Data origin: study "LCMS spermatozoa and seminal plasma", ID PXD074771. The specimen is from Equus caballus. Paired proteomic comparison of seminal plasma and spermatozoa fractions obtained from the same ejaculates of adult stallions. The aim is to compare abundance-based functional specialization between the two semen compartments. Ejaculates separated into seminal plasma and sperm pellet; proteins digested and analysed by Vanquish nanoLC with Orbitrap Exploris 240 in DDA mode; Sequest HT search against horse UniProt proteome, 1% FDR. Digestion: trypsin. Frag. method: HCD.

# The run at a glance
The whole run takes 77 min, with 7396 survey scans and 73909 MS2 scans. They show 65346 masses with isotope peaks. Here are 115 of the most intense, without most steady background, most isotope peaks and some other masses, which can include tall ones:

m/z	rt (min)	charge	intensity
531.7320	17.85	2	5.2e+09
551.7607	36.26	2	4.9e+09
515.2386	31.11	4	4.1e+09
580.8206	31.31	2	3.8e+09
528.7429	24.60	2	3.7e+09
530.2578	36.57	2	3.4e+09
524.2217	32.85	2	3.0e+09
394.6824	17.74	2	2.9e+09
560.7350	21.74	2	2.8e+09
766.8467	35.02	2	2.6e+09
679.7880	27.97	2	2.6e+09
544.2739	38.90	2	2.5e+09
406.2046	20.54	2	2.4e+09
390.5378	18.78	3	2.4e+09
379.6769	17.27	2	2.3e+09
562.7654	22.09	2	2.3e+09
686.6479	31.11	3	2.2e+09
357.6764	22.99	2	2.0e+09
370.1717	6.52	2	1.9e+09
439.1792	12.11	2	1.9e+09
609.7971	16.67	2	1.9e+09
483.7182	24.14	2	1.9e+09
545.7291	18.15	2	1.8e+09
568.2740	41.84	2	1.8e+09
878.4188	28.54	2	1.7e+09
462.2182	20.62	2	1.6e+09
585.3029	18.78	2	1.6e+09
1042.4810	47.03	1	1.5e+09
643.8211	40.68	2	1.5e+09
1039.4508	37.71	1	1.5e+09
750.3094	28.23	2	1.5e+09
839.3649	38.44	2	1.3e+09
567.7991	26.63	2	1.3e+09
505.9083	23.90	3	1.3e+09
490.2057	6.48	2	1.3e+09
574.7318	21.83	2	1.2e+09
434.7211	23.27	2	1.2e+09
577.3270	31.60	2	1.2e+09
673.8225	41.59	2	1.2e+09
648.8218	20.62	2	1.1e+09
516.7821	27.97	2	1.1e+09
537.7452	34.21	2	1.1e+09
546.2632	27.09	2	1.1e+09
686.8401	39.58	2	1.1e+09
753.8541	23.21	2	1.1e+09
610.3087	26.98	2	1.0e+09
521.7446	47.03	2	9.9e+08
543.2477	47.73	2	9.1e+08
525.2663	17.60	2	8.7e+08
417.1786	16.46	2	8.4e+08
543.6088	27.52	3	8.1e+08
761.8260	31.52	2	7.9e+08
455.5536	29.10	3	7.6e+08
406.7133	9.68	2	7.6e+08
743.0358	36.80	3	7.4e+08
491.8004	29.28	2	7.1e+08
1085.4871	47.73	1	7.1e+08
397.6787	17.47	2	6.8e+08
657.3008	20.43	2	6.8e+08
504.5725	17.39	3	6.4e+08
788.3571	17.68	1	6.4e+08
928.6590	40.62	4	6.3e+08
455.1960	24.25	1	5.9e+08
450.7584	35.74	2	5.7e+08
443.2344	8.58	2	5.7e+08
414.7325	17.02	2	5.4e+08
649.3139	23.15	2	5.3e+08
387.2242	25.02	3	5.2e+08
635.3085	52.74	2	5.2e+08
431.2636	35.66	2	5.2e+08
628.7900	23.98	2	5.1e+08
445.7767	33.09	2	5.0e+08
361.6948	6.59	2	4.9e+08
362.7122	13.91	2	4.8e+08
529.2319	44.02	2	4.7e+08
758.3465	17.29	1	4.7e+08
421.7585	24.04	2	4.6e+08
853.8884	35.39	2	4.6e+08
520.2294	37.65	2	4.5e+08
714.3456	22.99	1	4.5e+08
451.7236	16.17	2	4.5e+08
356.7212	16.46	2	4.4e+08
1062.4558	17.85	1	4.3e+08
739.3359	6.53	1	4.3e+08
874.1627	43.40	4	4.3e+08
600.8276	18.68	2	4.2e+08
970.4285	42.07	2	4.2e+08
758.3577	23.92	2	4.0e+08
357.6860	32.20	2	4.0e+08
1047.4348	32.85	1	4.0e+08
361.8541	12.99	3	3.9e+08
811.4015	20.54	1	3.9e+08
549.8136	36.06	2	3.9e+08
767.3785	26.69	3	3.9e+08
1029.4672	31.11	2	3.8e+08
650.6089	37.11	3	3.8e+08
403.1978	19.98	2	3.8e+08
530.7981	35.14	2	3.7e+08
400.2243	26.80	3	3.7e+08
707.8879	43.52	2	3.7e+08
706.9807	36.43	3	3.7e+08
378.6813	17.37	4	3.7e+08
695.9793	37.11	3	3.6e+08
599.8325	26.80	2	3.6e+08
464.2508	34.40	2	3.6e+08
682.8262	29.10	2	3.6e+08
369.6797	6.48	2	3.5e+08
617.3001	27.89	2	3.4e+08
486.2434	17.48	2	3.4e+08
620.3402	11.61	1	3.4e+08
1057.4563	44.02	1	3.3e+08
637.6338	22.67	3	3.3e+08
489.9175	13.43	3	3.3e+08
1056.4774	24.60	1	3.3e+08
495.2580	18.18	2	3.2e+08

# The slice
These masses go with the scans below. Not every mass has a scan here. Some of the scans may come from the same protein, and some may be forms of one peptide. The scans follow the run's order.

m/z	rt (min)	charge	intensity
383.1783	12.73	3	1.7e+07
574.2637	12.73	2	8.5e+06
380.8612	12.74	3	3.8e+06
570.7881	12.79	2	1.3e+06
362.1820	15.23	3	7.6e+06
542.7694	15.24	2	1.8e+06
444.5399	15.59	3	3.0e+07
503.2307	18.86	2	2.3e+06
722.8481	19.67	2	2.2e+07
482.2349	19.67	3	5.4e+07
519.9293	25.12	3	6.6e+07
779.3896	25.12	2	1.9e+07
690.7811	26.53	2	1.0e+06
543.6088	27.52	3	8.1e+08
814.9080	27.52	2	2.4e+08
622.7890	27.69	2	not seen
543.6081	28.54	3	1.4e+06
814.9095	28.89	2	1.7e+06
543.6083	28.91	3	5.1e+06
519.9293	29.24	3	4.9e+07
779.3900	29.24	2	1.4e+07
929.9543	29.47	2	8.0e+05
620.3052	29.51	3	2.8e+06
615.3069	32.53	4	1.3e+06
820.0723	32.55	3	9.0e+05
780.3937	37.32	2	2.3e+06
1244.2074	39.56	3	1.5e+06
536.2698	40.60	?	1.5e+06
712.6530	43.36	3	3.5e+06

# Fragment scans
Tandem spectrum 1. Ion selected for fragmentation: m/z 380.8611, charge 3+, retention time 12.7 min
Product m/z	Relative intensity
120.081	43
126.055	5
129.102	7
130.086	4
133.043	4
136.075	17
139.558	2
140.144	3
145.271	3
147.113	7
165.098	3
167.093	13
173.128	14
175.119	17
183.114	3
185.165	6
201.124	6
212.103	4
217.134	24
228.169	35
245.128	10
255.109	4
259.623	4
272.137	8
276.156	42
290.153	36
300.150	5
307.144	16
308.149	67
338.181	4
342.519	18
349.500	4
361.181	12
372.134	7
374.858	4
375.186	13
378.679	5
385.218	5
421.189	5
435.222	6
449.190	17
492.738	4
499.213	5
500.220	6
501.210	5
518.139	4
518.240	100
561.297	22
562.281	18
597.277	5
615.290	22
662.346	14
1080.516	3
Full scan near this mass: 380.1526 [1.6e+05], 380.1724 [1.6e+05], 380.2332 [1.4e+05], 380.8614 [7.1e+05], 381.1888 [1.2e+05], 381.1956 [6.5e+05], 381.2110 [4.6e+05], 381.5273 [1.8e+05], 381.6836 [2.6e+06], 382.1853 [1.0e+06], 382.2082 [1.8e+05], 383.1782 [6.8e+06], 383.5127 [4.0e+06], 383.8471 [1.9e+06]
Potential peptides: {"DRLH[+57.0215]LC[+57.0215]NR": "90%"}
Explained peaks:
y1	175.119
y3	449.190
y4	562.281
y5 2+	378.679
y6 2+	435.222
y7 3+	342.519
b2	272.137
b3	385.218
b4 2+	290.153
b2-NH3	255.109
b4-H2O	561.297
b5-NH3 2+	338.181
prec-H2O 3+	374.858
prec-NH3 3+	375.186
C(cam) immonium	133.043

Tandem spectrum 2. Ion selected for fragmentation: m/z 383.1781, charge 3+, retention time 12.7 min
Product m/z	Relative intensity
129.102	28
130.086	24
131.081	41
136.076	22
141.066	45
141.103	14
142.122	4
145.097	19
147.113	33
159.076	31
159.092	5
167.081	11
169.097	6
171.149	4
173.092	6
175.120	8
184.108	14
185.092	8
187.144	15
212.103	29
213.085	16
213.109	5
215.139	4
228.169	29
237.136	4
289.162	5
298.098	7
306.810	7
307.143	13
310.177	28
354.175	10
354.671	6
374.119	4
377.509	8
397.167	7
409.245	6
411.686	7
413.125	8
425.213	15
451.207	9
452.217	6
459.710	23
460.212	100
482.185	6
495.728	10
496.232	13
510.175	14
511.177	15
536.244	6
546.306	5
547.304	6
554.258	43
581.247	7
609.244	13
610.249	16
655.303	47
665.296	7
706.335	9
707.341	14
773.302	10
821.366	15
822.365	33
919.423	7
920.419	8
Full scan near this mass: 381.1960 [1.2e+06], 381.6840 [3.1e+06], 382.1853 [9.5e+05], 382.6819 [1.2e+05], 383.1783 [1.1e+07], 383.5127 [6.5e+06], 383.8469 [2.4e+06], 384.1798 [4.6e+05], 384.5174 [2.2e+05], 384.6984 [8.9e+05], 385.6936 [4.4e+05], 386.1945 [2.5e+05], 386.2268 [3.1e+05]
Potential peptides: {"GTAPDC[+57.0215]HVYK": "99%"}
Explained peaks:
y1	147.113
y2	310.177
y3	409.245
y4	546.306
y5	706.335
y6	821.366
y7 2+	459.710
y7 3+	306.810
b2	159.076
y1-H2O	129.102
y1-NH3	130.086
b2-H2O	141.066
b3-H2O	212.103
a2	131.081
int C[+57.0215]HV	397.167
int DC[+57.0215]H	413.125
int PDC[+57.0215]H	510.175
int PDC[+57.0215]HV	609.244
Y immonium	136.076

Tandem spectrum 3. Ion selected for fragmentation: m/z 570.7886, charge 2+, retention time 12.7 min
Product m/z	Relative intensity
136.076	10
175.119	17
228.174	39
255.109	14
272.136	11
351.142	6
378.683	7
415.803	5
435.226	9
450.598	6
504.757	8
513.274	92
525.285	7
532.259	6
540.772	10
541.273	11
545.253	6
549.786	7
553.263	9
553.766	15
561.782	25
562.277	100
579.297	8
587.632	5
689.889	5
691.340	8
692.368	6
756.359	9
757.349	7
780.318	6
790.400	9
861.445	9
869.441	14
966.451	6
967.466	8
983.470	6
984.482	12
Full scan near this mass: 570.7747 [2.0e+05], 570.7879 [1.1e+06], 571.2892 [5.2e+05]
Same neutral mass as scan 1, at another charge and at about the same time. Recurring here: scan 1's b2, y1, y4, y5 2+ and y6 2+.
Potential peptides: {"DRLH[+57.0215]LC[+57.0215]NR": "90%"}
Explained peaks:
y1	175.119
y4	562.277
y5	756.359
y5 2+	378.683
y6	869.441
y6 2+	435.226
y7 2+	513.274
b2	272.136
b4	579.297
b7	966.451
y4-NH3	545.253
y7-NH3 2+	504.757
b2-NH3	255.109
prec-H2O 2+	561.782

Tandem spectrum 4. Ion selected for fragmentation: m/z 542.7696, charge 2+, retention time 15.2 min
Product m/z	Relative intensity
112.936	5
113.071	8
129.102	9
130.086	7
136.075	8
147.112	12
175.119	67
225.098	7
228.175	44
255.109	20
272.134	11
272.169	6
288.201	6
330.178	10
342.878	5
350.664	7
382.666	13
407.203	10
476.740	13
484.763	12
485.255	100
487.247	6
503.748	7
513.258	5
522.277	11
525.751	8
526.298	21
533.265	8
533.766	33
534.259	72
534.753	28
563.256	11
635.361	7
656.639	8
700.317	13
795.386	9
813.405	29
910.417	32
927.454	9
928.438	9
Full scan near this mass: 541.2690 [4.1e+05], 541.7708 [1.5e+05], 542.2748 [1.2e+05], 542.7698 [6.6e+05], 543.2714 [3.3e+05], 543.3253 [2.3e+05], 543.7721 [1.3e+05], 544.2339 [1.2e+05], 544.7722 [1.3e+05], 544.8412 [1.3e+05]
Compared with scan 1, this peptide measures about 56.04 Da lighter. The peaks in common include that scan's b2 and y1. Shifted by that mass, divided by the ion's charge: scan 1's y5 2+ to 350.664, y6 2+ to 407.203.
Potential peptides: {"DRLHLC[+57.0215]N[+0.9840]R": "99%"}
Explained peaks:
y1	175.119
y4	563.256
y5	700.317
y5 2+	350.664
y6	813.405
y6 2+	407.203
y7 2+	485.255
b2	272.134
b4	522.277
b5	635.361
b6	795.386
b7	910.417
y7-NH3 2+	476.740
b2-NH3	255.109
prec-H2O 2+	533.766
prec-NH3 2+	534.259

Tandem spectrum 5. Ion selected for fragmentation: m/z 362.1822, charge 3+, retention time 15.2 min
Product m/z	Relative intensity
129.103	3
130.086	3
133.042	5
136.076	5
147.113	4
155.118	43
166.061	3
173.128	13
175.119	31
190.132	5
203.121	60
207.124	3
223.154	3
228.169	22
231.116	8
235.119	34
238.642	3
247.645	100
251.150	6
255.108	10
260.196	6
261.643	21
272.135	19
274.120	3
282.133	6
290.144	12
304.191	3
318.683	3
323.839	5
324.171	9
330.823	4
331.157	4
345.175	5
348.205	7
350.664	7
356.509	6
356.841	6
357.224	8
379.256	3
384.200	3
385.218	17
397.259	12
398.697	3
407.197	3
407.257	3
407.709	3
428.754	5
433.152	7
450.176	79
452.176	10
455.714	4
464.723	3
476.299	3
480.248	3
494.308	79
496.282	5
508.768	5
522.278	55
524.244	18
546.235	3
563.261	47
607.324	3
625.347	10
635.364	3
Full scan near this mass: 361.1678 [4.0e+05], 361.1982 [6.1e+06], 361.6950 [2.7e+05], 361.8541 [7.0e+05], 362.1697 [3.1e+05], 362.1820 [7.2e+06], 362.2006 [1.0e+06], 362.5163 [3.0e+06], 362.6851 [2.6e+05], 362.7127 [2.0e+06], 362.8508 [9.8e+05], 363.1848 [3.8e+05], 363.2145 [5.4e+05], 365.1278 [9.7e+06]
The same neutral mass as scan 4, at another charge and at about the same time. Shared peaks include scan 4's b2, b4, b5, y1, y4 and y5 2+.
Potential peptides: {"DRLHLC[+57.0215]N[+0.9840]R": "99%"}
Explained peaks:
y1	175.119
y2	290.144
y3	450.176
y4	563.261
y4 2+	282.133
y5 2+	350.664
y7 3+	323.839
b2	272.135
b3	385.218
b4	522.278
b4 2+	261.643
b5	635.364
b7 2+	455.714
y3-NH3	433.152
y4-NH3	546.235
b2-NH3	255.108
a3	357.224
prec-NH3 3+	356.509
C(cam) immonium	133.042
prec-NH3 3+ isotope	356.841

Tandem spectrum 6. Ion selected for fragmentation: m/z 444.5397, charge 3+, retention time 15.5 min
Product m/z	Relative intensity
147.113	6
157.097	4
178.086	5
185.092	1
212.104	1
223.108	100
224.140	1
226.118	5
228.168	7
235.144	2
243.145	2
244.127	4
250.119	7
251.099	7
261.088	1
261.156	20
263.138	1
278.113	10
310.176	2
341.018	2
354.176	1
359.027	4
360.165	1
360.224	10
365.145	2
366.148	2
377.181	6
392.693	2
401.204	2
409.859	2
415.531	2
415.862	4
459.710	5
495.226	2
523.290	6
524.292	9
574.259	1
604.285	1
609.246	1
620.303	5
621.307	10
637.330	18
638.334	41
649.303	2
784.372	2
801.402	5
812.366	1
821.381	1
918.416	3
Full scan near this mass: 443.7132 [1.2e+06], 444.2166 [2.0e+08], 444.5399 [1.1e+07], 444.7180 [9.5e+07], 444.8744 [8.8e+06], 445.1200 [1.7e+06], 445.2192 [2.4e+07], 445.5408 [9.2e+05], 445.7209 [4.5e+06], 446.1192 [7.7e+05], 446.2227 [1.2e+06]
Against scan 2, the neutral mass is about 184.08 Da heavier. The peaks in common include that scan's y1, y2 and y7 2+.
Potential peptides: {"SPGTAPDC[+57.0215]HVYK": "60%"}
Explained peaks:
y1	147.113
y2	310.176
y7	918.416
y7 2+	459.710
y8 2+	495.226
y10 2+	574.259
y11 3+	415.531
b2	185.092
a2	157.097

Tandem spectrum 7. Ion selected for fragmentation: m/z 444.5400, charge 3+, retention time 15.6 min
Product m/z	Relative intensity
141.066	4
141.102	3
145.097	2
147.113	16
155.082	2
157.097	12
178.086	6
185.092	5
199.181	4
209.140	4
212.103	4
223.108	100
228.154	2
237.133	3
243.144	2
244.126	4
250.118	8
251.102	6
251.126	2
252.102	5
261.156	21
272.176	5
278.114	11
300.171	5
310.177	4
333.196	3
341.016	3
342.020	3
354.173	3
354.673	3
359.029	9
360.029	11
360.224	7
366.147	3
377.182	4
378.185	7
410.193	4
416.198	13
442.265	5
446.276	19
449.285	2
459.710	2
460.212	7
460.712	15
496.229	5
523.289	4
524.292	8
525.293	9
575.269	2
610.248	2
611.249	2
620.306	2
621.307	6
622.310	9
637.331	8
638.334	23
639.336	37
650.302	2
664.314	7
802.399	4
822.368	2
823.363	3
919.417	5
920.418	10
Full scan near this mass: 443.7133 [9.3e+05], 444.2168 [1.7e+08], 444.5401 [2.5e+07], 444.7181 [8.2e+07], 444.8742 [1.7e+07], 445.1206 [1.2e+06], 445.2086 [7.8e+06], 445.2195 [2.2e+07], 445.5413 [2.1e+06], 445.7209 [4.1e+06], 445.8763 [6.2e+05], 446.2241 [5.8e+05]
Potential peptides: {"SPGTAPDC[+57.0215]HVYK": "30%"}
Explained peaks:
y1	147.113
y2	310.177
y7 2+	459.710
b2	185.092
a2	157.097

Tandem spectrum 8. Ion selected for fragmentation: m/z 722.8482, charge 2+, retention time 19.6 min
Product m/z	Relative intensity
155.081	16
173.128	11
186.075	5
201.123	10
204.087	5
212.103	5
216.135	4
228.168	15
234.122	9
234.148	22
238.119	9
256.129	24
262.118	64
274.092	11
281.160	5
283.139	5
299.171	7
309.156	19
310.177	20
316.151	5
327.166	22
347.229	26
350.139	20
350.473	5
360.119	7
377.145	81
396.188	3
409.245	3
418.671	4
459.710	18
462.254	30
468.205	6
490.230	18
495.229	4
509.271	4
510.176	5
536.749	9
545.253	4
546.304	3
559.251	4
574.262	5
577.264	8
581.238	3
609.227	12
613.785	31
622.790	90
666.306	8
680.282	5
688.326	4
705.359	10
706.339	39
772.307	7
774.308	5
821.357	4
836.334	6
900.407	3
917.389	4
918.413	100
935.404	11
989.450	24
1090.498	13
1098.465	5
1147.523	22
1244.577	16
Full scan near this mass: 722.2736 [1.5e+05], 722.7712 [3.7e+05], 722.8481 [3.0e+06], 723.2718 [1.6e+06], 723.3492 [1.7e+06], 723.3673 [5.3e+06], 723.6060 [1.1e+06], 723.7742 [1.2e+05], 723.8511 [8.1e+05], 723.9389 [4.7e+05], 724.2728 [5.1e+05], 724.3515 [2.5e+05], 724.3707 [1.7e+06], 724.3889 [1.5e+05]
Against scan 2, the neutral mass is about 297.17 Da heavier. Shared peaks include scan 2's y2, y3, y4, y5, y6 and y7 2+.
Potential peptides: {"LSPGTAPDC[+57.0215]HVYK": "99%"}
Explained peaks:
y2	310.177
y3	409.245
y4	546.304
y5	706.339
y6	821.357
y7	918.413
y7 2+	459.710
y8	989.450
y8 2+	495.229
y9	1090.498
y10	1147.523
y10 2+	574.262
y11	1244.577
y11 2+	622.790
y12 2+	666.306
b2	201.123
y7-H2O	900.407
y9-H2O 2+	536.749
y11-H2O 2+	613.785
b6-H2O	509.271
a2	173.128
int PG	155.081
int PGT-H2O	238.119
int PGT	256.129
int PGTA	327.166
int PDC[+57.0215]H	510.176
int PDC[+57.0215]HVY	772.307

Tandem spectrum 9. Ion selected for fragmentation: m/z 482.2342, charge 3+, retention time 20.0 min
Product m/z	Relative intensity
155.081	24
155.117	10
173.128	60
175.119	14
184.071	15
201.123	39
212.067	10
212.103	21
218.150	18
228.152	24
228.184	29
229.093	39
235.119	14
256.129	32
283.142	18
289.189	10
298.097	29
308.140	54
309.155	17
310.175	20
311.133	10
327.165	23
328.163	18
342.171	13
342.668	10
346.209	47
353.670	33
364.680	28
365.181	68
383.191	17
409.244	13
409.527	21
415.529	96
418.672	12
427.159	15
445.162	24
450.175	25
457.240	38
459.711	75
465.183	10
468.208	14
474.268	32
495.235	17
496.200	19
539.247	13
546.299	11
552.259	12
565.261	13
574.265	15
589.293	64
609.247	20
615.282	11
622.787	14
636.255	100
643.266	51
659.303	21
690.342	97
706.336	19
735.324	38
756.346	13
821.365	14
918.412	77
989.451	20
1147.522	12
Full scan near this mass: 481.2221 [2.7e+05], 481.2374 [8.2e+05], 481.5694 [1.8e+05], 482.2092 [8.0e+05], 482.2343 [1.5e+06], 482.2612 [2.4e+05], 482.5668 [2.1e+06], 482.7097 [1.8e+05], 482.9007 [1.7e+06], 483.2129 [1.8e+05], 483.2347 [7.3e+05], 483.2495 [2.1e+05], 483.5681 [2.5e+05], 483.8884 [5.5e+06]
Same neutral mass as scan 8, at another charge and at about the same time. The peaks in common include scan 8's y6, y7, y7 2+, y8, y8 2+, y10, y10 2+ and y11 2+.
Potential peptides: {"LSPGTAPDC[+57.0215]HVYK": "99%"}
Explained peaks:
y2	310.175
y3	409.244
y4	546.299
y5	706.336
y5 2+	353.670
y6	821.365
y7	918.412
y7 2+	459.711
y8	989.451
y8 2+	495.235
y10	1147.522
y10 2+	574.265
y11 2+	622.787
y11 3+	415.529
b2	201.123
y10-H2O 2+	565.261
a2	173.128
int PGT	256.129
int PGTA	327.165
int PGTAPD	539.247
int PDC[+57.0215]HV	609.247

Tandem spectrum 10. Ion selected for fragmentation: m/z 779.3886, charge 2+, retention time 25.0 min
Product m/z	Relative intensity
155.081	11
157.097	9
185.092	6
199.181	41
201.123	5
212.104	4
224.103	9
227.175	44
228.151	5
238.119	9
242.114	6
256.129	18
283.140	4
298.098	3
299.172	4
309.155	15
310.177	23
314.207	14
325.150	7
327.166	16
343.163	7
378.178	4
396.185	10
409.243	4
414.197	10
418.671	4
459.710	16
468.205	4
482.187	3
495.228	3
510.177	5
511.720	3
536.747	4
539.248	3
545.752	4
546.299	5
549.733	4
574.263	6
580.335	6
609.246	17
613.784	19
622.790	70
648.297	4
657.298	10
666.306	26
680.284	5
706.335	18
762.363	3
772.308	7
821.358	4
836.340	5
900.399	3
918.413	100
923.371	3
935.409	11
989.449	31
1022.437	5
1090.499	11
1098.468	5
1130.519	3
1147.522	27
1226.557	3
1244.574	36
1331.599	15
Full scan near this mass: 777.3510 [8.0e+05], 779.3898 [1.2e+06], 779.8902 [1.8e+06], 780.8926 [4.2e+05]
Relative to scan 8, the neutral mass is about 113.08 Da heavier. The peaks in common include scan 8's y8, y8 2+, y9, y10, y10 2+, y11, y11 2+ and y12 2+. Moved by the same mass: scan 8's b2 to 314.207 (b3 here).
Potential peptides: {"LLSPGTAPDC[+57.0215]HVYK": "99%"}
Explained peaks:
y2	310.177
y3	409.243
y4	546.299
y5	706.335
y6	821.358
y7	918.413
y7 2+	459.710
y8	989.449
y8 2+	495.228
y9	1090.499
y9 2+	545.752
y10	1147.522
y10 2+	574.263
y11	1244.574
y11 2+	622.790
y12	1331.599
y12 2+	666.306
b2	227.175
b3	314.207
y7-H2O	900.399
y9-H2O 2+	536.747
y11-H2O	1226.557
y11-H2O 2+	613.784
y12-H2O 2+	657.298
a2	199.181
int PG	155.081
int SP-CO	157.097
int SP	185.092
int LS	201.123
int SPG-H2O	224.103
int PGT-H2O	238.119
int SPG	242.114
int PGT	256.129
int C[+57.0215]H	298.098
int PGTA	327.166
int SPGT	343.163
int PDC[+57.0215]H	510.177
int PGTAPD	539.248
int PDC[+57.0215]HV	609.246
int PDC[+57.0215]HVY	772.308

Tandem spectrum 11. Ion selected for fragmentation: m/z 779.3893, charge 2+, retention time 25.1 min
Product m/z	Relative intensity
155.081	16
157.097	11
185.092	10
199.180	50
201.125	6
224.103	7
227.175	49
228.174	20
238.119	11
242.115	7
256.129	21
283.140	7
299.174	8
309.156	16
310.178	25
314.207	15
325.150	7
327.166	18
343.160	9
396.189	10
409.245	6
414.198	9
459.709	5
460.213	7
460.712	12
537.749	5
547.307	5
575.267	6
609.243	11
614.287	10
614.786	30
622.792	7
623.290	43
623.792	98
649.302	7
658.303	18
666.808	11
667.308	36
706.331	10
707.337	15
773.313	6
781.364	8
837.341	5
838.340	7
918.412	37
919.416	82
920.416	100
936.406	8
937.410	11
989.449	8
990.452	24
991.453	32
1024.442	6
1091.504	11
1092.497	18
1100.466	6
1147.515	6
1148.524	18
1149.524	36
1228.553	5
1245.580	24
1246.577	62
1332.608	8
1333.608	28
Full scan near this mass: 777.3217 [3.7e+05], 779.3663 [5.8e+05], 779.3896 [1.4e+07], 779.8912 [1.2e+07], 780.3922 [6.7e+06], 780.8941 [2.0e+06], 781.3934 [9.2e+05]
Same precursor as scan 10 and at about the same time. Recurring here: that scan's y2, y3, y5, y7, y7 2+, y8, y10 and y11 2+.
Potential peptides: {"LLSPGTAPDC[+57.0215]HVYK": "99%"}
Explained peaks:
y2	310.178
y3	409.245
y5	706.331
y7	918.412
y7 2+	459.709
y8	989.449
y10	1147.515
y11 2+	622.792
b2	227.175
b3	314.207
b11	1149.524
b11 2+	575.267
a2	199.180
int SPG-H2O	224.103
int PGT-H2O	238.119
int SPG	242.115
int PGT	256.129
int PGTA	327.166
int SPGT	343.160
int PDC[+57.0215]HV	609.243

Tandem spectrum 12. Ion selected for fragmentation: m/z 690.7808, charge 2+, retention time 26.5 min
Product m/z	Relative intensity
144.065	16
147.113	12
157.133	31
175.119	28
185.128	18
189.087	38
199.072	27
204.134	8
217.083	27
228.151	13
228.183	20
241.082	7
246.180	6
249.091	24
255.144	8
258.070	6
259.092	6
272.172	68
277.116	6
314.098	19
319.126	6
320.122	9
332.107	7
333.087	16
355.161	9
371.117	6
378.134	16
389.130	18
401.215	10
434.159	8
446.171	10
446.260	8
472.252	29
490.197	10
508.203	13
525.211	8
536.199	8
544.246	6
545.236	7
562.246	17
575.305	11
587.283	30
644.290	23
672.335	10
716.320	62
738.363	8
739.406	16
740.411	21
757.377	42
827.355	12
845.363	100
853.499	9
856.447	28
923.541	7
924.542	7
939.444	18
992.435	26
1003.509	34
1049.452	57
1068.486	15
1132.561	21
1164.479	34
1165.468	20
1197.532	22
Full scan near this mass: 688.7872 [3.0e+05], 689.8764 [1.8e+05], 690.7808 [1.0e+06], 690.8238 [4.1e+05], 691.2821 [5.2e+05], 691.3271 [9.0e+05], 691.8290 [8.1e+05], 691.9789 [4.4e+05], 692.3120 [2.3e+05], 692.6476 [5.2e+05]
Potential peptides: {"DTDGFEEDAEPR": "99%"}
Explained peaks:
y1	175.119
y2	272.172
y3	401.215
y4	472.252
y5	587.283
y6	716.320
y7	845.363
y8	992.435
y9	1049.452
y10	1164.479
b2	217.083
b3	332.107
b4	389.130
b5	536.199
y2-NH3	255.144
y7-H2O	827.355
b2-H2O	199.072
b3-H2O	314.098
b4-H2O	371.117
a2	189.087
a5	508.203
int EE-H2O	241.082
int EE	259.092
int FE	277.116
int DGF	320.122
Probably mixed in: M[+15.9949]TEFVLC[+57.0215]ATHR (2+), giving b2 249.091, b3 378.134, y5 644.290, y6 757.377, y7 856.447, y8 1003.509, y9 1132.561

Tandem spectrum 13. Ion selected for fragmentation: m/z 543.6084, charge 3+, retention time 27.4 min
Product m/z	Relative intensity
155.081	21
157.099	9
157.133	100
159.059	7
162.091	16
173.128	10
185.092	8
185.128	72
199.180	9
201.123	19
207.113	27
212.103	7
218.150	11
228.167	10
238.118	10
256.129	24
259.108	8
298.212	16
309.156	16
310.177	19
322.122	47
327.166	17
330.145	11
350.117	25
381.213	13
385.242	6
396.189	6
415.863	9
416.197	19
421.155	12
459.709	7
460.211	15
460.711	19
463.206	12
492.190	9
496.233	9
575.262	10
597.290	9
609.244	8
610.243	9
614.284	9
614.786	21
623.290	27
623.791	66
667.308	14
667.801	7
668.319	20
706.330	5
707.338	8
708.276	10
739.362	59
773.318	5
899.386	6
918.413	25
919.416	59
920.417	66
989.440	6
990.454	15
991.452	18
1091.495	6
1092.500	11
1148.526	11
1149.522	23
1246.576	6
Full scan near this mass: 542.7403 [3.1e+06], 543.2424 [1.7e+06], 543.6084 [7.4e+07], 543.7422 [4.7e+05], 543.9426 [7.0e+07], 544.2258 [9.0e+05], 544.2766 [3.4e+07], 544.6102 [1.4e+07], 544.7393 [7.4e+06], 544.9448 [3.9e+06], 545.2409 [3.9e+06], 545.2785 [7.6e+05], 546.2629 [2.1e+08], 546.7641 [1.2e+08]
Against scan 11, the neutral mass is about 71.04 Da heavier. Shared peaks include scan 11's y2, y5, y7, y7 2+ and y8. Shifted by that mass: that scan's b2 to 298.212 (b3 here), b3 to 385.242 (b4 here).
Potential peptides: {"ALLSPGTAPDC[+57.0215]HVYK": "99%"}
Explained peaks:
y2	310.177
y5	706.330
y7	918.413
y7 2+	459.709
y8	989.440
b2	185.128
b3	298.212
b4	385.242
y11-NH3 2+	614.284
a2	157.133
int PGT-H2O	238.118
int PGT	256.129
int PGTA	327.166
int PDC[+57.0215]HV	609.244

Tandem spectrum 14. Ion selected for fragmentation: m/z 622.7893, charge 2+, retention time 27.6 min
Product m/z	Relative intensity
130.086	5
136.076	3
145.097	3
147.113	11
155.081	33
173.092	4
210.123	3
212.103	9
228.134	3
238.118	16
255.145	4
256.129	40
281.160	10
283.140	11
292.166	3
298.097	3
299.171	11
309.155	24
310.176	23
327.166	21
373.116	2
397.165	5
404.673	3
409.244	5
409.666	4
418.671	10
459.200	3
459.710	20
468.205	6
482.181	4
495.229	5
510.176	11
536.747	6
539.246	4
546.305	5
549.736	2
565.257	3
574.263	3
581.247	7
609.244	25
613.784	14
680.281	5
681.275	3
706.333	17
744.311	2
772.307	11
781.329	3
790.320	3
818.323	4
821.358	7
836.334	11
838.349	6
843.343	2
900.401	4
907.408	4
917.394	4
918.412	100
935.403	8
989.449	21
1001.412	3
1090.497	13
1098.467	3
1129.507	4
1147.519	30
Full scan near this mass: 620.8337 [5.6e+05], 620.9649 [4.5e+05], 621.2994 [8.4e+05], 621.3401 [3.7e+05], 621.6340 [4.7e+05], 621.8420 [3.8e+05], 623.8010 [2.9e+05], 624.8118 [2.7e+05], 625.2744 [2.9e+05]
Compared with scan 2, the neutral mass is about 97.05 Da heavier. The peaks in common include scan 2's y1, y2, y3, y4, y5, y6 and y7 2+. Moved by the same mass: that scan's b2 to 256.129 (b3 here).
Potential peptides: {"PGTAPDC[+57.0215]HVYK": "99%"}
Explained peaks:
y1	147.113
y2	310.176
y3	409.244
y4	546.305
y5	706.333
y6	821.358
y7	918.412
y7 2+	459.710
y8	989.449
y8 2+	495.229
y9	1090.497
y10	1147.519
y10 2+	574.263
b2	155.081
b3	256.129
b4	327.166
b6	539.246
b8	836.334
b8 2+	418.671
b9	935.403
b9 2+	468.205
b10	1098.467
b10 2+	549.736
y1-NH3	130.086
y2-H2O	292.166
y7-H2O	900.401
y9-H2O 2+	536.747
y10-H2O	1129.507
y10-H2O 2+	565.257
b3-H2O	238.118
b4-H2O	309.155
b8-H2O	818.323
b8-H2O 2+	409.666
b9-H2O	917.394
b9-H2O 2+	459.200
a3	228.134
a4	299.171
a9	907.408
prec-H2O 2+	613.784
int TA-CO	145.097
int TA	173.092
int C[+57.0215]H	298.097
int PDC[+57.0215]	373.116
int C[+57.0215]HV	397.165
int PDC[+57.0215]H	510.176
int PDC[+57.0215]HV	609.244
int PDC[+57.0215]HVY	772.307
Y immonium	136.076

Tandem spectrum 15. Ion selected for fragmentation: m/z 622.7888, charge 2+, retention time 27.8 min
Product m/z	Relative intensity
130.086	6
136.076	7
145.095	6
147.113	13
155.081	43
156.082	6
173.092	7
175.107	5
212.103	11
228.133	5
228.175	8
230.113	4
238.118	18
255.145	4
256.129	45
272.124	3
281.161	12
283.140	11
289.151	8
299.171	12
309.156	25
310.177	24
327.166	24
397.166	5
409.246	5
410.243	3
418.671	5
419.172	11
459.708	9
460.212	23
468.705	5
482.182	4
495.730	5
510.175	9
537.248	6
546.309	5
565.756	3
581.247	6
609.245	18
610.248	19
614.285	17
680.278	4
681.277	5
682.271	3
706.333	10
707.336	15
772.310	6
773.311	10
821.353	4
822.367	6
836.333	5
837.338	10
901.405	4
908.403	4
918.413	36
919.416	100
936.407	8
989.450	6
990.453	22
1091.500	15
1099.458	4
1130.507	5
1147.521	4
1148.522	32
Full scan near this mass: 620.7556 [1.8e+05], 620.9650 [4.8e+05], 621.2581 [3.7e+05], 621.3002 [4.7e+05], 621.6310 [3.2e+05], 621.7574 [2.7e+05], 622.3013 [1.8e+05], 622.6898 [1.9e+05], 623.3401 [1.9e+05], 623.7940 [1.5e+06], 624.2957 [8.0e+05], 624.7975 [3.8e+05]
Same precursor as scan 14 and at about the same time. The peaks in common include that scan's y3, y4, y5, y6, y7, y7 2+, y8 and y10.
Potential peptides: {"PGTAPDC[+57.0215]HVYK": "99%"}
Explained peaks:
y1	147.113
y2	310.177
y3	409.246
y4	546.309
y5	706.333
y6	821.353
y7	918.413
y7 2+	459.708
y8	989.450
y10	1147.521
b2	155.081
b3	256.129
b4	327.166
b8	836.333
b8 2+	418.671
y1-NH3	130.086
b3-H2O	238.118
b4-H2O	309.156
a3	228.133
a4	299.171
int TA	173.092
int GTA-H2O	212.103
int GTA	230.113
int C[+57.0215]HV	397.166
int PDC[+57.0215]H	510.175
int PDC[+57.0215]HV	609.245
int PDC[+57.0215]HVY	772.310
Y immonium	136.076

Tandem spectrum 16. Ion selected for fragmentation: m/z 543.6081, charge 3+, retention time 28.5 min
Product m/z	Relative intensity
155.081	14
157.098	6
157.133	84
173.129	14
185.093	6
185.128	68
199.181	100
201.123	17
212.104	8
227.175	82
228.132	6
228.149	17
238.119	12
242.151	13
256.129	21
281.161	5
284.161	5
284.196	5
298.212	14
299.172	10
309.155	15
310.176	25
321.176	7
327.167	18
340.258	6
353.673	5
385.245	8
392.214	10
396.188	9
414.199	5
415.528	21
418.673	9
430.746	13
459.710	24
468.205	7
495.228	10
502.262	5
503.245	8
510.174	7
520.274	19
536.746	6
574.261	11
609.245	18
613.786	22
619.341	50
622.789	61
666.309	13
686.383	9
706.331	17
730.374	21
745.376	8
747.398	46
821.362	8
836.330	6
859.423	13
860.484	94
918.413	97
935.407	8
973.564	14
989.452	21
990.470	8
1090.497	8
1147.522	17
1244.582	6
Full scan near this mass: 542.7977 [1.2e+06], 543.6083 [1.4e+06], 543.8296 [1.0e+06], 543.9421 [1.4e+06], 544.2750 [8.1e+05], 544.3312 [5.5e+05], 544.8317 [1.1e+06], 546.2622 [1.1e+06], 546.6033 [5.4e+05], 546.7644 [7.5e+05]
The same precursor as scan 13. The peaks in common include that scan's b2, b3, b4, y2, y5, y7, y7 2+ and y8.
Potential peptides: {"ALLSPGTAPDC[+57.0215]HVYK": "99%"}
Explained peaks:
y2	310.176
y5	706.331
y5 2+	353.673
y6	821.362
y7	918.413
y7 2+	459.710
y8	989.452
y8 2+	495.228
y9	1090.497
y10	1147.522
y10 2+	574.261
y11	1244.582
y11 2+	622.789
y12 2+	666.309
b2	185.128
b3	298.212
b4	385.245
y3-NH3	392.214
y9-H2O 2+	536.746
y11-H2O 2+	613.786
a2	157.133
int PG	155.081
int SP-CO	157.098
int LS-CO	173.129
int SP	185.093
int LL-CO	199.181
int LS	201.123
int LL	227.175
int PGT-H2O	238.119
int PGT	256.129
int PGTA	327.167
int PDC[+57.0215]H	510.174
int PDC[+57.0215]HV	609.245

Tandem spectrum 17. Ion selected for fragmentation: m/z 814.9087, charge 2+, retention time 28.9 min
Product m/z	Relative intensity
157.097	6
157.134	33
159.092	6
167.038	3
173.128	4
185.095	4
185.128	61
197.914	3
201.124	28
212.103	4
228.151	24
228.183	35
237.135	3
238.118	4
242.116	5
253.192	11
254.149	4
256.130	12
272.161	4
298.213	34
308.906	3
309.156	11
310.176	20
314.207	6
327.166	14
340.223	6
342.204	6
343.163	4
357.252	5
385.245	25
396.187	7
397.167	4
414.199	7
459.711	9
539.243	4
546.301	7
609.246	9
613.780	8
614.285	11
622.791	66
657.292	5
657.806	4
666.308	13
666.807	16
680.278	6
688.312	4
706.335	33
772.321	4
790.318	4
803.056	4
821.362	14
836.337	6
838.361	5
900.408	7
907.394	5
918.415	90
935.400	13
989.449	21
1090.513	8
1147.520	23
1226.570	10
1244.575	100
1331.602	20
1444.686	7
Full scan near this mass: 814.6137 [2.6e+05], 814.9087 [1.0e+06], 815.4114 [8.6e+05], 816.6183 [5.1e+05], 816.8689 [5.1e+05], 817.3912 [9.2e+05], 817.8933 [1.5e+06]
Same neutral mass as scan 16, at another charge and at about the same time. Shared peaks include scan 16's y6, y7, y7 2+, y8, y10, y11, y11 2+ and y12 2+.
Potential peptides: {"ALLSPGTAPDC[+57.0215]HVYK": "99%"}
Explained peaks:
y2	310.176
y4	546.301
y5	706.335
y6	821.362
y7	918.415
y7 2+	459.711
y8	989.449
y10	1147.520
y11	1244.575
y11 2+	622.791
y12	1331.602
y12 2+	666.308
y13	1444.686
b2	185.128
b3	298.213
b4	385.245
y7-H2O	900.408
y11-H2O	1226.570
y11-H2O 2+	613.780
a2	157.134
a4	357.252
int LS-CO	173.128
int LS	201.124
int HV	237.135
int PGT-H2O	238.118
int SPG	242.116
int PGT	256.130
int LLS	314.207
int PGTA	327.166
int SPGT	343.163
int C[+57.0215]HV	397.167
int PGTAPD	539.243
int PDC[+57.0215]HV	609.246
y11-H2O 2+ isotope	614.285
y12 2+ isotope	666.807

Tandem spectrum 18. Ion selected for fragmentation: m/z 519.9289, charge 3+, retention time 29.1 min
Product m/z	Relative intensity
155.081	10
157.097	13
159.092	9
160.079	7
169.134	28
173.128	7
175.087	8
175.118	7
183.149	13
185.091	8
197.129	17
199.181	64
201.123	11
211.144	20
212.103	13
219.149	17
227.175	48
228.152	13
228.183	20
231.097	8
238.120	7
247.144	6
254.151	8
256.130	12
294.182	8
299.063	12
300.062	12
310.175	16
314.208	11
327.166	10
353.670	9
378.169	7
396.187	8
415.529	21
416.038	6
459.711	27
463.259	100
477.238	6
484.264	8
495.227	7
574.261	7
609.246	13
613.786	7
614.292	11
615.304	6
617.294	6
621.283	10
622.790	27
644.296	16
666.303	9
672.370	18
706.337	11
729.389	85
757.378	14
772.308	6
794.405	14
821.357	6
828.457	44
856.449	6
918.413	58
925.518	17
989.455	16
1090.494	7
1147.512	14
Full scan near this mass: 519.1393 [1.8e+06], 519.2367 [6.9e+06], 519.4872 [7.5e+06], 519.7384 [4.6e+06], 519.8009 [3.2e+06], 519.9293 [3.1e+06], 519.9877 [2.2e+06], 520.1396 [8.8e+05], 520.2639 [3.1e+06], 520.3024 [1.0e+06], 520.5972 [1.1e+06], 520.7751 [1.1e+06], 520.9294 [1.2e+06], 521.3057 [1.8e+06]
Same neutral mass as scan 11, at another charge, but 4 min later. Shared peaks include scan 11's b3, y2, y5, y7, y7 2+, y8, y10 and y11 2+.
Potential peptides: {"LLSPGTAPDC[+57.0215]HVYK": "99%"}
Explained peaks:
y2	310.175
y5	706.337
y5 2+	353.670
y6	821.357
y7	918.413
y7 2+	459.711
y8	989.455
y8 2+	495.227
y9	1090.494
y10	1147.512
y10 2+	574.261
y11 2+	622.790
y11 3+	415.529
y12 2+	666.303
b2	227.175
b3	314.208
y11-H2O 2+	613.786
a2	199.181
int PGT-H2O	238.120
int PGT	256.130
int PGTA	327.166
int PDC[+57.0215]HV	609.246
int PDC[+57.0215]HVY	772.308
y11-H2O 2+ isotope	614.292

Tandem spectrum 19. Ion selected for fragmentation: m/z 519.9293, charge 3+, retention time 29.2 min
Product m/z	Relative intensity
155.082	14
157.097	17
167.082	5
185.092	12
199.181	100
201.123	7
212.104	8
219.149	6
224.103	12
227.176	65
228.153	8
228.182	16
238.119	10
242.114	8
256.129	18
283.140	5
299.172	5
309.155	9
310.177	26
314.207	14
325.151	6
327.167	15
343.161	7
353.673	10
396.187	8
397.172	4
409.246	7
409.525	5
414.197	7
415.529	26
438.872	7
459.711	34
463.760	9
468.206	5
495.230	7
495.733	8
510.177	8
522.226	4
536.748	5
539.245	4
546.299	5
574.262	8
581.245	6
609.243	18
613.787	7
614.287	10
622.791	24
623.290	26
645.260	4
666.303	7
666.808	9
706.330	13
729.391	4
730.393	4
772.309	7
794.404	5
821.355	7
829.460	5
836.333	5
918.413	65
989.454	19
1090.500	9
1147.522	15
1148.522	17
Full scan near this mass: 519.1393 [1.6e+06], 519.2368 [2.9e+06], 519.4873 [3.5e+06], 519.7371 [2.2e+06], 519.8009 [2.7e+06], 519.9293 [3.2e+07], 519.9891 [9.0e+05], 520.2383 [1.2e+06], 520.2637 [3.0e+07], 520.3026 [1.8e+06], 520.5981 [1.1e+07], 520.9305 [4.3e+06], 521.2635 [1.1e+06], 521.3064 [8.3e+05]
Same precursor as scan 18 and at about the same time. Shared peaks include scan 18's y8, y8 2+, y9, y10, y10 2+, y11 2+, y11 3+ and y12 2+.
Potential peptides: {"LLSPGTAPDC[+57.0215]HVYK": "99%"}
Explained peaks:
y2	310.177
y3	409.246
y4	546.299
y5	706.330
y5 2+	353.673
y6	821.355
y7	918.413
y7 2+	459.711
y8	989.454
y8 2+	495.230
y9	1090.500
y10	1147.522
y10 2+	574.262
y11 2+	622.791
y11 3+	415.529
y12 2+	666.303
b2	227.176
b3	314.207
y9-H2O 2+	536.748
y11-H2O 2+	613.787
a2	199.181
int PG	155.082
int SP-CO	157.097
int SP-H2O	167.082
int SP	185.092
int LS	201.123
int SPG-H2O	224.103
int PGT-H2O	238.119
int SPG	242.114
int PGT	256.129
int PGTA	327.167
int SPGT	343.161
int PDC[+57.0215]H	510.177
int PGTAPD	539.245
int PDC[+57.0215]HV	609.243
int PDC[+57.0215]HVY	772.309
y8 2+ isotope	495.733
y11-H2O 2+ isotope	614.287
y11 2+ isotope	623.290
y12 2+ isotope	666.808
y10 isotope	1148.522

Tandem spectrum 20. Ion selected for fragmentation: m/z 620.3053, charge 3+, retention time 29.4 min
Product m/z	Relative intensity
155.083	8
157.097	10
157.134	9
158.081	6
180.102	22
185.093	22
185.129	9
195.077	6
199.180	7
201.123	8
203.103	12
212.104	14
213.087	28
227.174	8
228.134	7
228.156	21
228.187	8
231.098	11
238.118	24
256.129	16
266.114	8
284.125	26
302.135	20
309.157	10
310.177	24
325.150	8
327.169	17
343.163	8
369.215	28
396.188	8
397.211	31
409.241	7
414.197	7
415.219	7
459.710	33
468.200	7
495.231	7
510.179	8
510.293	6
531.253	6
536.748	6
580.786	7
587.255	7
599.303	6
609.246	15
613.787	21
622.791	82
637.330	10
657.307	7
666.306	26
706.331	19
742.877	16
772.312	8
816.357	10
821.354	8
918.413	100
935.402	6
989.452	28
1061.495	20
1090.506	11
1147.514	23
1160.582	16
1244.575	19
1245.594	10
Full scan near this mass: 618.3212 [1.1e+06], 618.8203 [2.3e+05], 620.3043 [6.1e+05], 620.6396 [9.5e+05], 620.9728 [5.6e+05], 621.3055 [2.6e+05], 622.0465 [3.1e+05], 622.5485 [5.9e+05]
Relative to scan 13, the neutral mass is about 230.09 Da heavier. The peaks in common include that scan's y2, y5, y7, y7 2+ and y8. Shifted by that mass: that scan's b2 to 415.219 (b4 here).
Potential peptides: {"ETALLSPGTAPDC[+57.0215]HVYK": "99%"}
Explained peaks:
y2	310.177
y3	409.241
y5	706.331
y6	821.354
y7	918.413
y7 2+	459.710
y8	989.452
y8 2+	495.231
y9	1090.506
y10	1147.514
y11	1244.575
y11 2+	622.791
y12 2+	666.306
b2	231.098
b3	302.135
b4	415.219
y9-H2O 2+	536.748
y11-H2O 2+	613.787
y12-H2O 2+	657.307
b2-H2O	213.087
b3-H2O	284.125
b4-H2O	397.211
b5-H2O	510.293
a2	203.103
int PG	155.083
int SP-CO	157.097
int AL-CO	157.134
int SP	185.093
int AL	185.129
int LL-CO	199.180
int LS	201.123
int LL	227.174
int PGT-H2O	238.118
int PGT	256.129
int PGTA	327.169
int SPGT	343.163
int PDC[+57.0215]H	510.179
int PDC[+57.0215]HV	609.246
int PDC[+57.0215]HVY	772.312

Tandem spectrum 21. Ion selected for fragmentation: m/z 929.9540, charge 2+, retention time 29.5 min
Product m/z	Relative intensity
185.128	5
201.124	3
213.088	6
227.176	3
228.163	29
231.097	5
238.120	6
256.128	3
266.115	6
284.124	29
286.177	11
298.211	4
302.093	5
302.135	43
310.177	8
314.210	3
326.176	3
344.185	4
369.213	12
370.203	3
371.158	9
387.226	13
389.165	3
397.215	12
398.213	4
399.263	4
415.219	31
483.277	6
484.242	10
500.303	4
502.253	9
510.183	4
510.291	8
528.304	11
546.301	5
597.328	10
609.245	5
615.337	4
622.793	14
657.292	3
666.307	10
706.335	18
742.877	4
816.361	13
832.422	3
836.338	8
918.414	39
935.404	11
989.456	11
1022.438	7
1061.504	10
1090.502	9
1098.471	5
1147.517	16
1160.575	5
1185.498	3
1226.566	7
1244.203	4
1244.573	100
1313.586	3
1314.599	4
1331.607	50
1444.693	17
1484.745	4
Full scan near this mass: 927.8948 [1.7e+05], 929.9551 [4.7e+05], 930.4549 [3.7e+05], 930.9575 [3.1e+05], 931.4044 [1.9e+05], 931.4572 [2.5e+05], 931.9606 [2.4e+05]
Same neutral mass as scan 20, in a different charge state and at about the same time. Recurring here: scan 20's y5, y7, y8, y9, y10, y11, y11 2+ and y12 2+.
Potential peptides: {"ETALLSPGTAPDC[+57.0215]HVYK": "99%"}
Explained peaks:
y2	310.177
y4	546.301
y5	706.335
y7	918.414
y8	989.456
y9	1090.502
y10	1147.517
y11	1244.573
y11 2+	622.793
y12	1331.607
y12 2+	666.307
y13	1444.693
b2	231.097
b3	302.135
b4	415.219
b5	528.304
b6	615.337
y11-H2O	1226.566
b2-H2O	213.088
b3-H2O	284.124
b5-H2O	510.291
b6-H2O	597.328
a4	387.226
int AL	185.128
int LS	201.124
int LL	227.176
int PGT-H2O	238.120
int PGT	256.128
int TAL	286.177
int ALL	298.211
int LLS	314.210
int TALL	399.263
int PDC[+57.0215]HV	609.245

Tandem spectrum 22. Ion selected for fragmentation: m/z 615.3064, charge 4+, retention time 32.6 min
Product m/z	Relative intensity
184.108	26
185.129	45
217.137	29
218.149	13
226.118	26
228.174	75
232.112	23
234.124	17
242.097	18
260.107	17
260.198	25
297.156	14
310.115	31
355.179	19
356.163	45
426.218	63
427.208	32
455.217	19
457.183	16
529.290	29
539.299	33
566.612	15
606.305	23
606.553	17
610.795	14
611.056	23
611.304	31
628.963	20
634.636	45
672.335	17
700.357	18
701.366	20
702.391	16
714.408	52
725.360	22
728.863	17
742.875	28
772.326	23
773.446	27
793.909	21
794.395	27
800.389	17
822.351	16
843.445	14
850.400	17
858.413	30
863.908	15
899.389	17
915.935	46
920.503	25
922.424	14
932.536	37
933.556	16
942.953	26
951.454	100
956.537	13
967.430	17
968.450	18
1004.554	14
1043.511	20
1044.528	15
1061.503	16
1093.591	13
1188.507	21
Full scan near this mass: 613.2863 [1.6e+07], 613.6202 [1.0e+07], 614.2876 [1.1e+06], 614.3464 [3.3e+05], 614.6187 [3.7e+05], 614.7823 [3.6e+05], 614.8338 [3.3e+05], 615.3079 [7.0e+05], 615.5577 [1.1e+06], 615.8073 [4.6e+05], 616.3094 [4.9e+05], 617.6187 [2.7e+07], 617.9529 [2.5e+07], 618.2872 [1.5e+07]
Potential peptides: {"QMIAIADENQNHHLEPEEVLK": "99%"}
Explained peaks:
y2	260.198
y6	714.408
y7	843.445
y8	956.537
y9	1093.591
y13 2+	793.909
y14 2+	858.413
y15 2+	915.935
y16 2+	951.454
y16 3+	634.636
y17 3+	672.335
y18 2+	1043.511
b2	260.107
y16-NH3 2+	942.953
b2-H2O	242.097
b3-H2O	355.179
b3-NH3	356.163
b4-H2O	426.218
b4-NH3	427.208
b5-H2O	539.299
b7-H2O	725.360
b9-H2O	968.450
b15-H2O 2+	863.908
a2	232.112
prec-H2O 4+	610.795
prec-NH3 4+	611.056
int IA	185.129
int PEEV	455.217
prec-NH3 4+ isotope	611.304

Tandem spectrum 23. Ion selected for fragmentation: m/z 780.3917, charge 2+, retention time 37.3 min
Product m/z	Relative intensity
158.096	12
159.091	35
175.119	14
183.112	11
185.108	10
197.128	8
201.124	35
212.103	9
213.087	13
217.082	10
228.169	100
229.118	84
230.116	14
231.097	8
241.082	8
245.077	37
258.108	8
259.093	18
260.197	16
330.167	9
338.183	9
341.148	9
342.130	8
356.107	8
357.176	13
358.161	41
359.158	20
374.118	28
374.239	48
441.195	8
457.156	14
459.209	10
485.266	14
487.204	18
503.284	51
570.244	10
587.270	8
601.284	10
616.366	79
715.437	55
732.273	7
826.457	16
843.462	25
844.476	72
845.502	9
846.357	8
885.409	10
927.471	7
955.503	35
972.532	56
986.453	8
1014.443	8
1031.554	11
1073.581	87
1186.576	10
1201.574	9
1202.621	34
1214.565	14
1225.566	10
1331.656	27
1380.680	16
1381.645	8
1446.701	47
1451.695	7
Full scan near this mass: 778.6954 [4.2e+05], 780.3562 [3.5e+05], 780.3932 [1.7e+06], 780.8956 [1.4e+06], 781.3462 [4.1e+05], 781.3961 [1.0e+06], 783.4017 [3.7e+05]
Potential peptides: {"IDEETQEVLENLK": "99%"}
Explained peaks:
y2	260.197
y3	374.239
y4	503.284
y5	616.366
y6	715.437
y7	844.476
y8	972.532
y9	1073.581
y10	1202.621
y11	1331.656
y12	1446.701
b2	229.118
b3	358.161
b4	487.204
y4-H2O	485.266
y7-H2O	826.457
y8-NH3	955.503
b5-H2O	570.244
a2	201.124
a3	330.167
a4	459.209
int ET-H2O	213.087
int DE-CO	217.082
int ET	231.097
int EE-H2O	241.082
int DE	245.077
int QE	258.108
int EE	259.093
int ETQ-H2O	341.148
int DEE-H2O	356.107
int QEV	357.176
int ETQ	359.158
int DEE	374.118

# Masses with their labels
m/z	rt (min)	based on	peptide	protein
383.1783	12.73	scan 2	GTAPDC[+57.0215]HVYK	Kazal-like domain-containing protein (A0A9L0S0X5)
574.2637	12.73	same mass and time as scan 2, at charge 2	GTAPDC[+57.0215]HVYK	Kazal-like domain-containing protein (A0A9L0S0X5)
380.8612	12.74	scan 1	DRLH[+57.0215]LC[+57.0215]NR	Kazal-like domain-containing protein (A0A9L0S0X5)
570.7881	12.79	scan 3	DRLH[+57.0215]LC[+57.0215]NR	Kazal-like domain-containing protein (A0A9L0S0X5)
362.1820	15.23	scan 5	DRLHLC[+57.0215]N[+0.9840]R	Kazal-like domain-containing protein (A0A9L0S0X5)
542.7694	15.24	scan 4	DRLHLC[+57.0215]N[+0.9840]R	Kazal-like domain-containing protein (A0A9L0S0X5)
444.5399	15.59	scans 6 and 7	SPGTAPDC[+57.0215]HVYK (uncertain)	Kazal-like domain-containing protein (A0A9L0S0X5), if the peptide is right
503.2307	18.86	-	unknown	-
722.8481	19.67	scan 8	LSPGTAPDC[+57.0215]HVYK	Kazal-like domain-containing protein (A0A9L0S0X5)
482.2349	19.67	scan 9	LSPGTAPDC[+57.0215]HVYK	Kazal-like domain-containing protein (A0A9L0S0X5)
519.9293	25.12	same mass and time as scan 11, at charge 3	LLSPGTAPDC[+57.0215]HVYK	Kazal-like domain-containing protein (A0A9L0S0X5)
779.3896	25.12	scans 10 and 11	LLSPGTAPDC[+57.0215]HVYK	Kazal-like domain-containing protein (A0A9L0S0X5)
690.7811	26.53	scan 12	DTDGFEEDAEPR	SDF4
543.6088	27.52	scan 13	ALLSPGTAPDC[+57.0215]HVYK	Kazal-like domain-containing protein (A0A9L0S0X5)
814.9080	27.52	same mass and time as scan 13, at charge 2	ALLSPGTAPDC[+57.0215]HVYK	Kazal-like domain-containing protein (A0A9L0S0X5)
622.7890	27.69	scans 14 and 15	PGTAPDC[+57.0215]HVYK	Kazal-like domain-containing protein (A0A9L0S0X5)
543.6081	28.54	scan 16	ALLSPGTAPDC[+57.0215]HVYK	Kazal-like domain-containing protein (A0A9L0S0X5)
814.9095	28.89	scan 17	ALLSPGTAPDC[+57.0215]HVYK	Kazal-like domain-containing protein (A0A9L0S0X5)
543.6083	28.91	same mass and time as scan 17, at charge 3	ALLSPGTAPDC[+57.0215]HVYK	Kazal-like domain-containing protein (A0A9L0S0X5)
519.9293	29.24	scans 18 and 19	LLSPGTAPDC[+57.0215]HVYK	Kazal-like domain-containing protein (A0A9L0S0X5)
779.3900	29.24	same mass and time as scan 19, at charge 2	LLSPGTAPDC[+57.0215]HVYK	Kazal-like domain-containing protein (A0A9L0S0X5)
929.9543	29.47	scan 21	ETALLSPGTAPDC[+57.0215]HVYK	Kazal-like domain-containing protein (A0A9L0S0X5)
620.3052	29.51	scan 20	ETALLSPGTAPDC[+57.0215]HVYK	Kazal-like domain-containing protein (A0A9L0S0X5)
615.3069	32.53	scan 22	QMIAIADENQNHHLEPEEVLK	SDF4
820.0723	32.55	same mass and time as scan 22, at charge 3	QMIAIADENQNHHLEPEEVLK	SDF4
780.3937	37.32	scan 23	IDEETQEVLENLK	SDF4
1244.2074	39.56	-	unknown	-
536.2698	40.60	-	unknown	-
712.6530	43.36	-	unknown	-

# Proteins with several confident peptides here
- Scans 1, 2, 3, 4, 5, 8, 9, 10, 11, 13, 14, 15, 16, 17, 18, 19, 20 and 21: 7 peptides of Kazal-like domain-containing protein (LOC102149479, A0A9L0S0X5). These scans cover residues 23-47 of its 85 residues. Scans 6 and 7 may belong here too.
- Scans 12, 22 and 23: 3 peptides of 45 kDa calcium-binding protein (SDF4, F6PNM1). These scans cover residues 617-628, 720-732 and 852-872 of its 893 residues.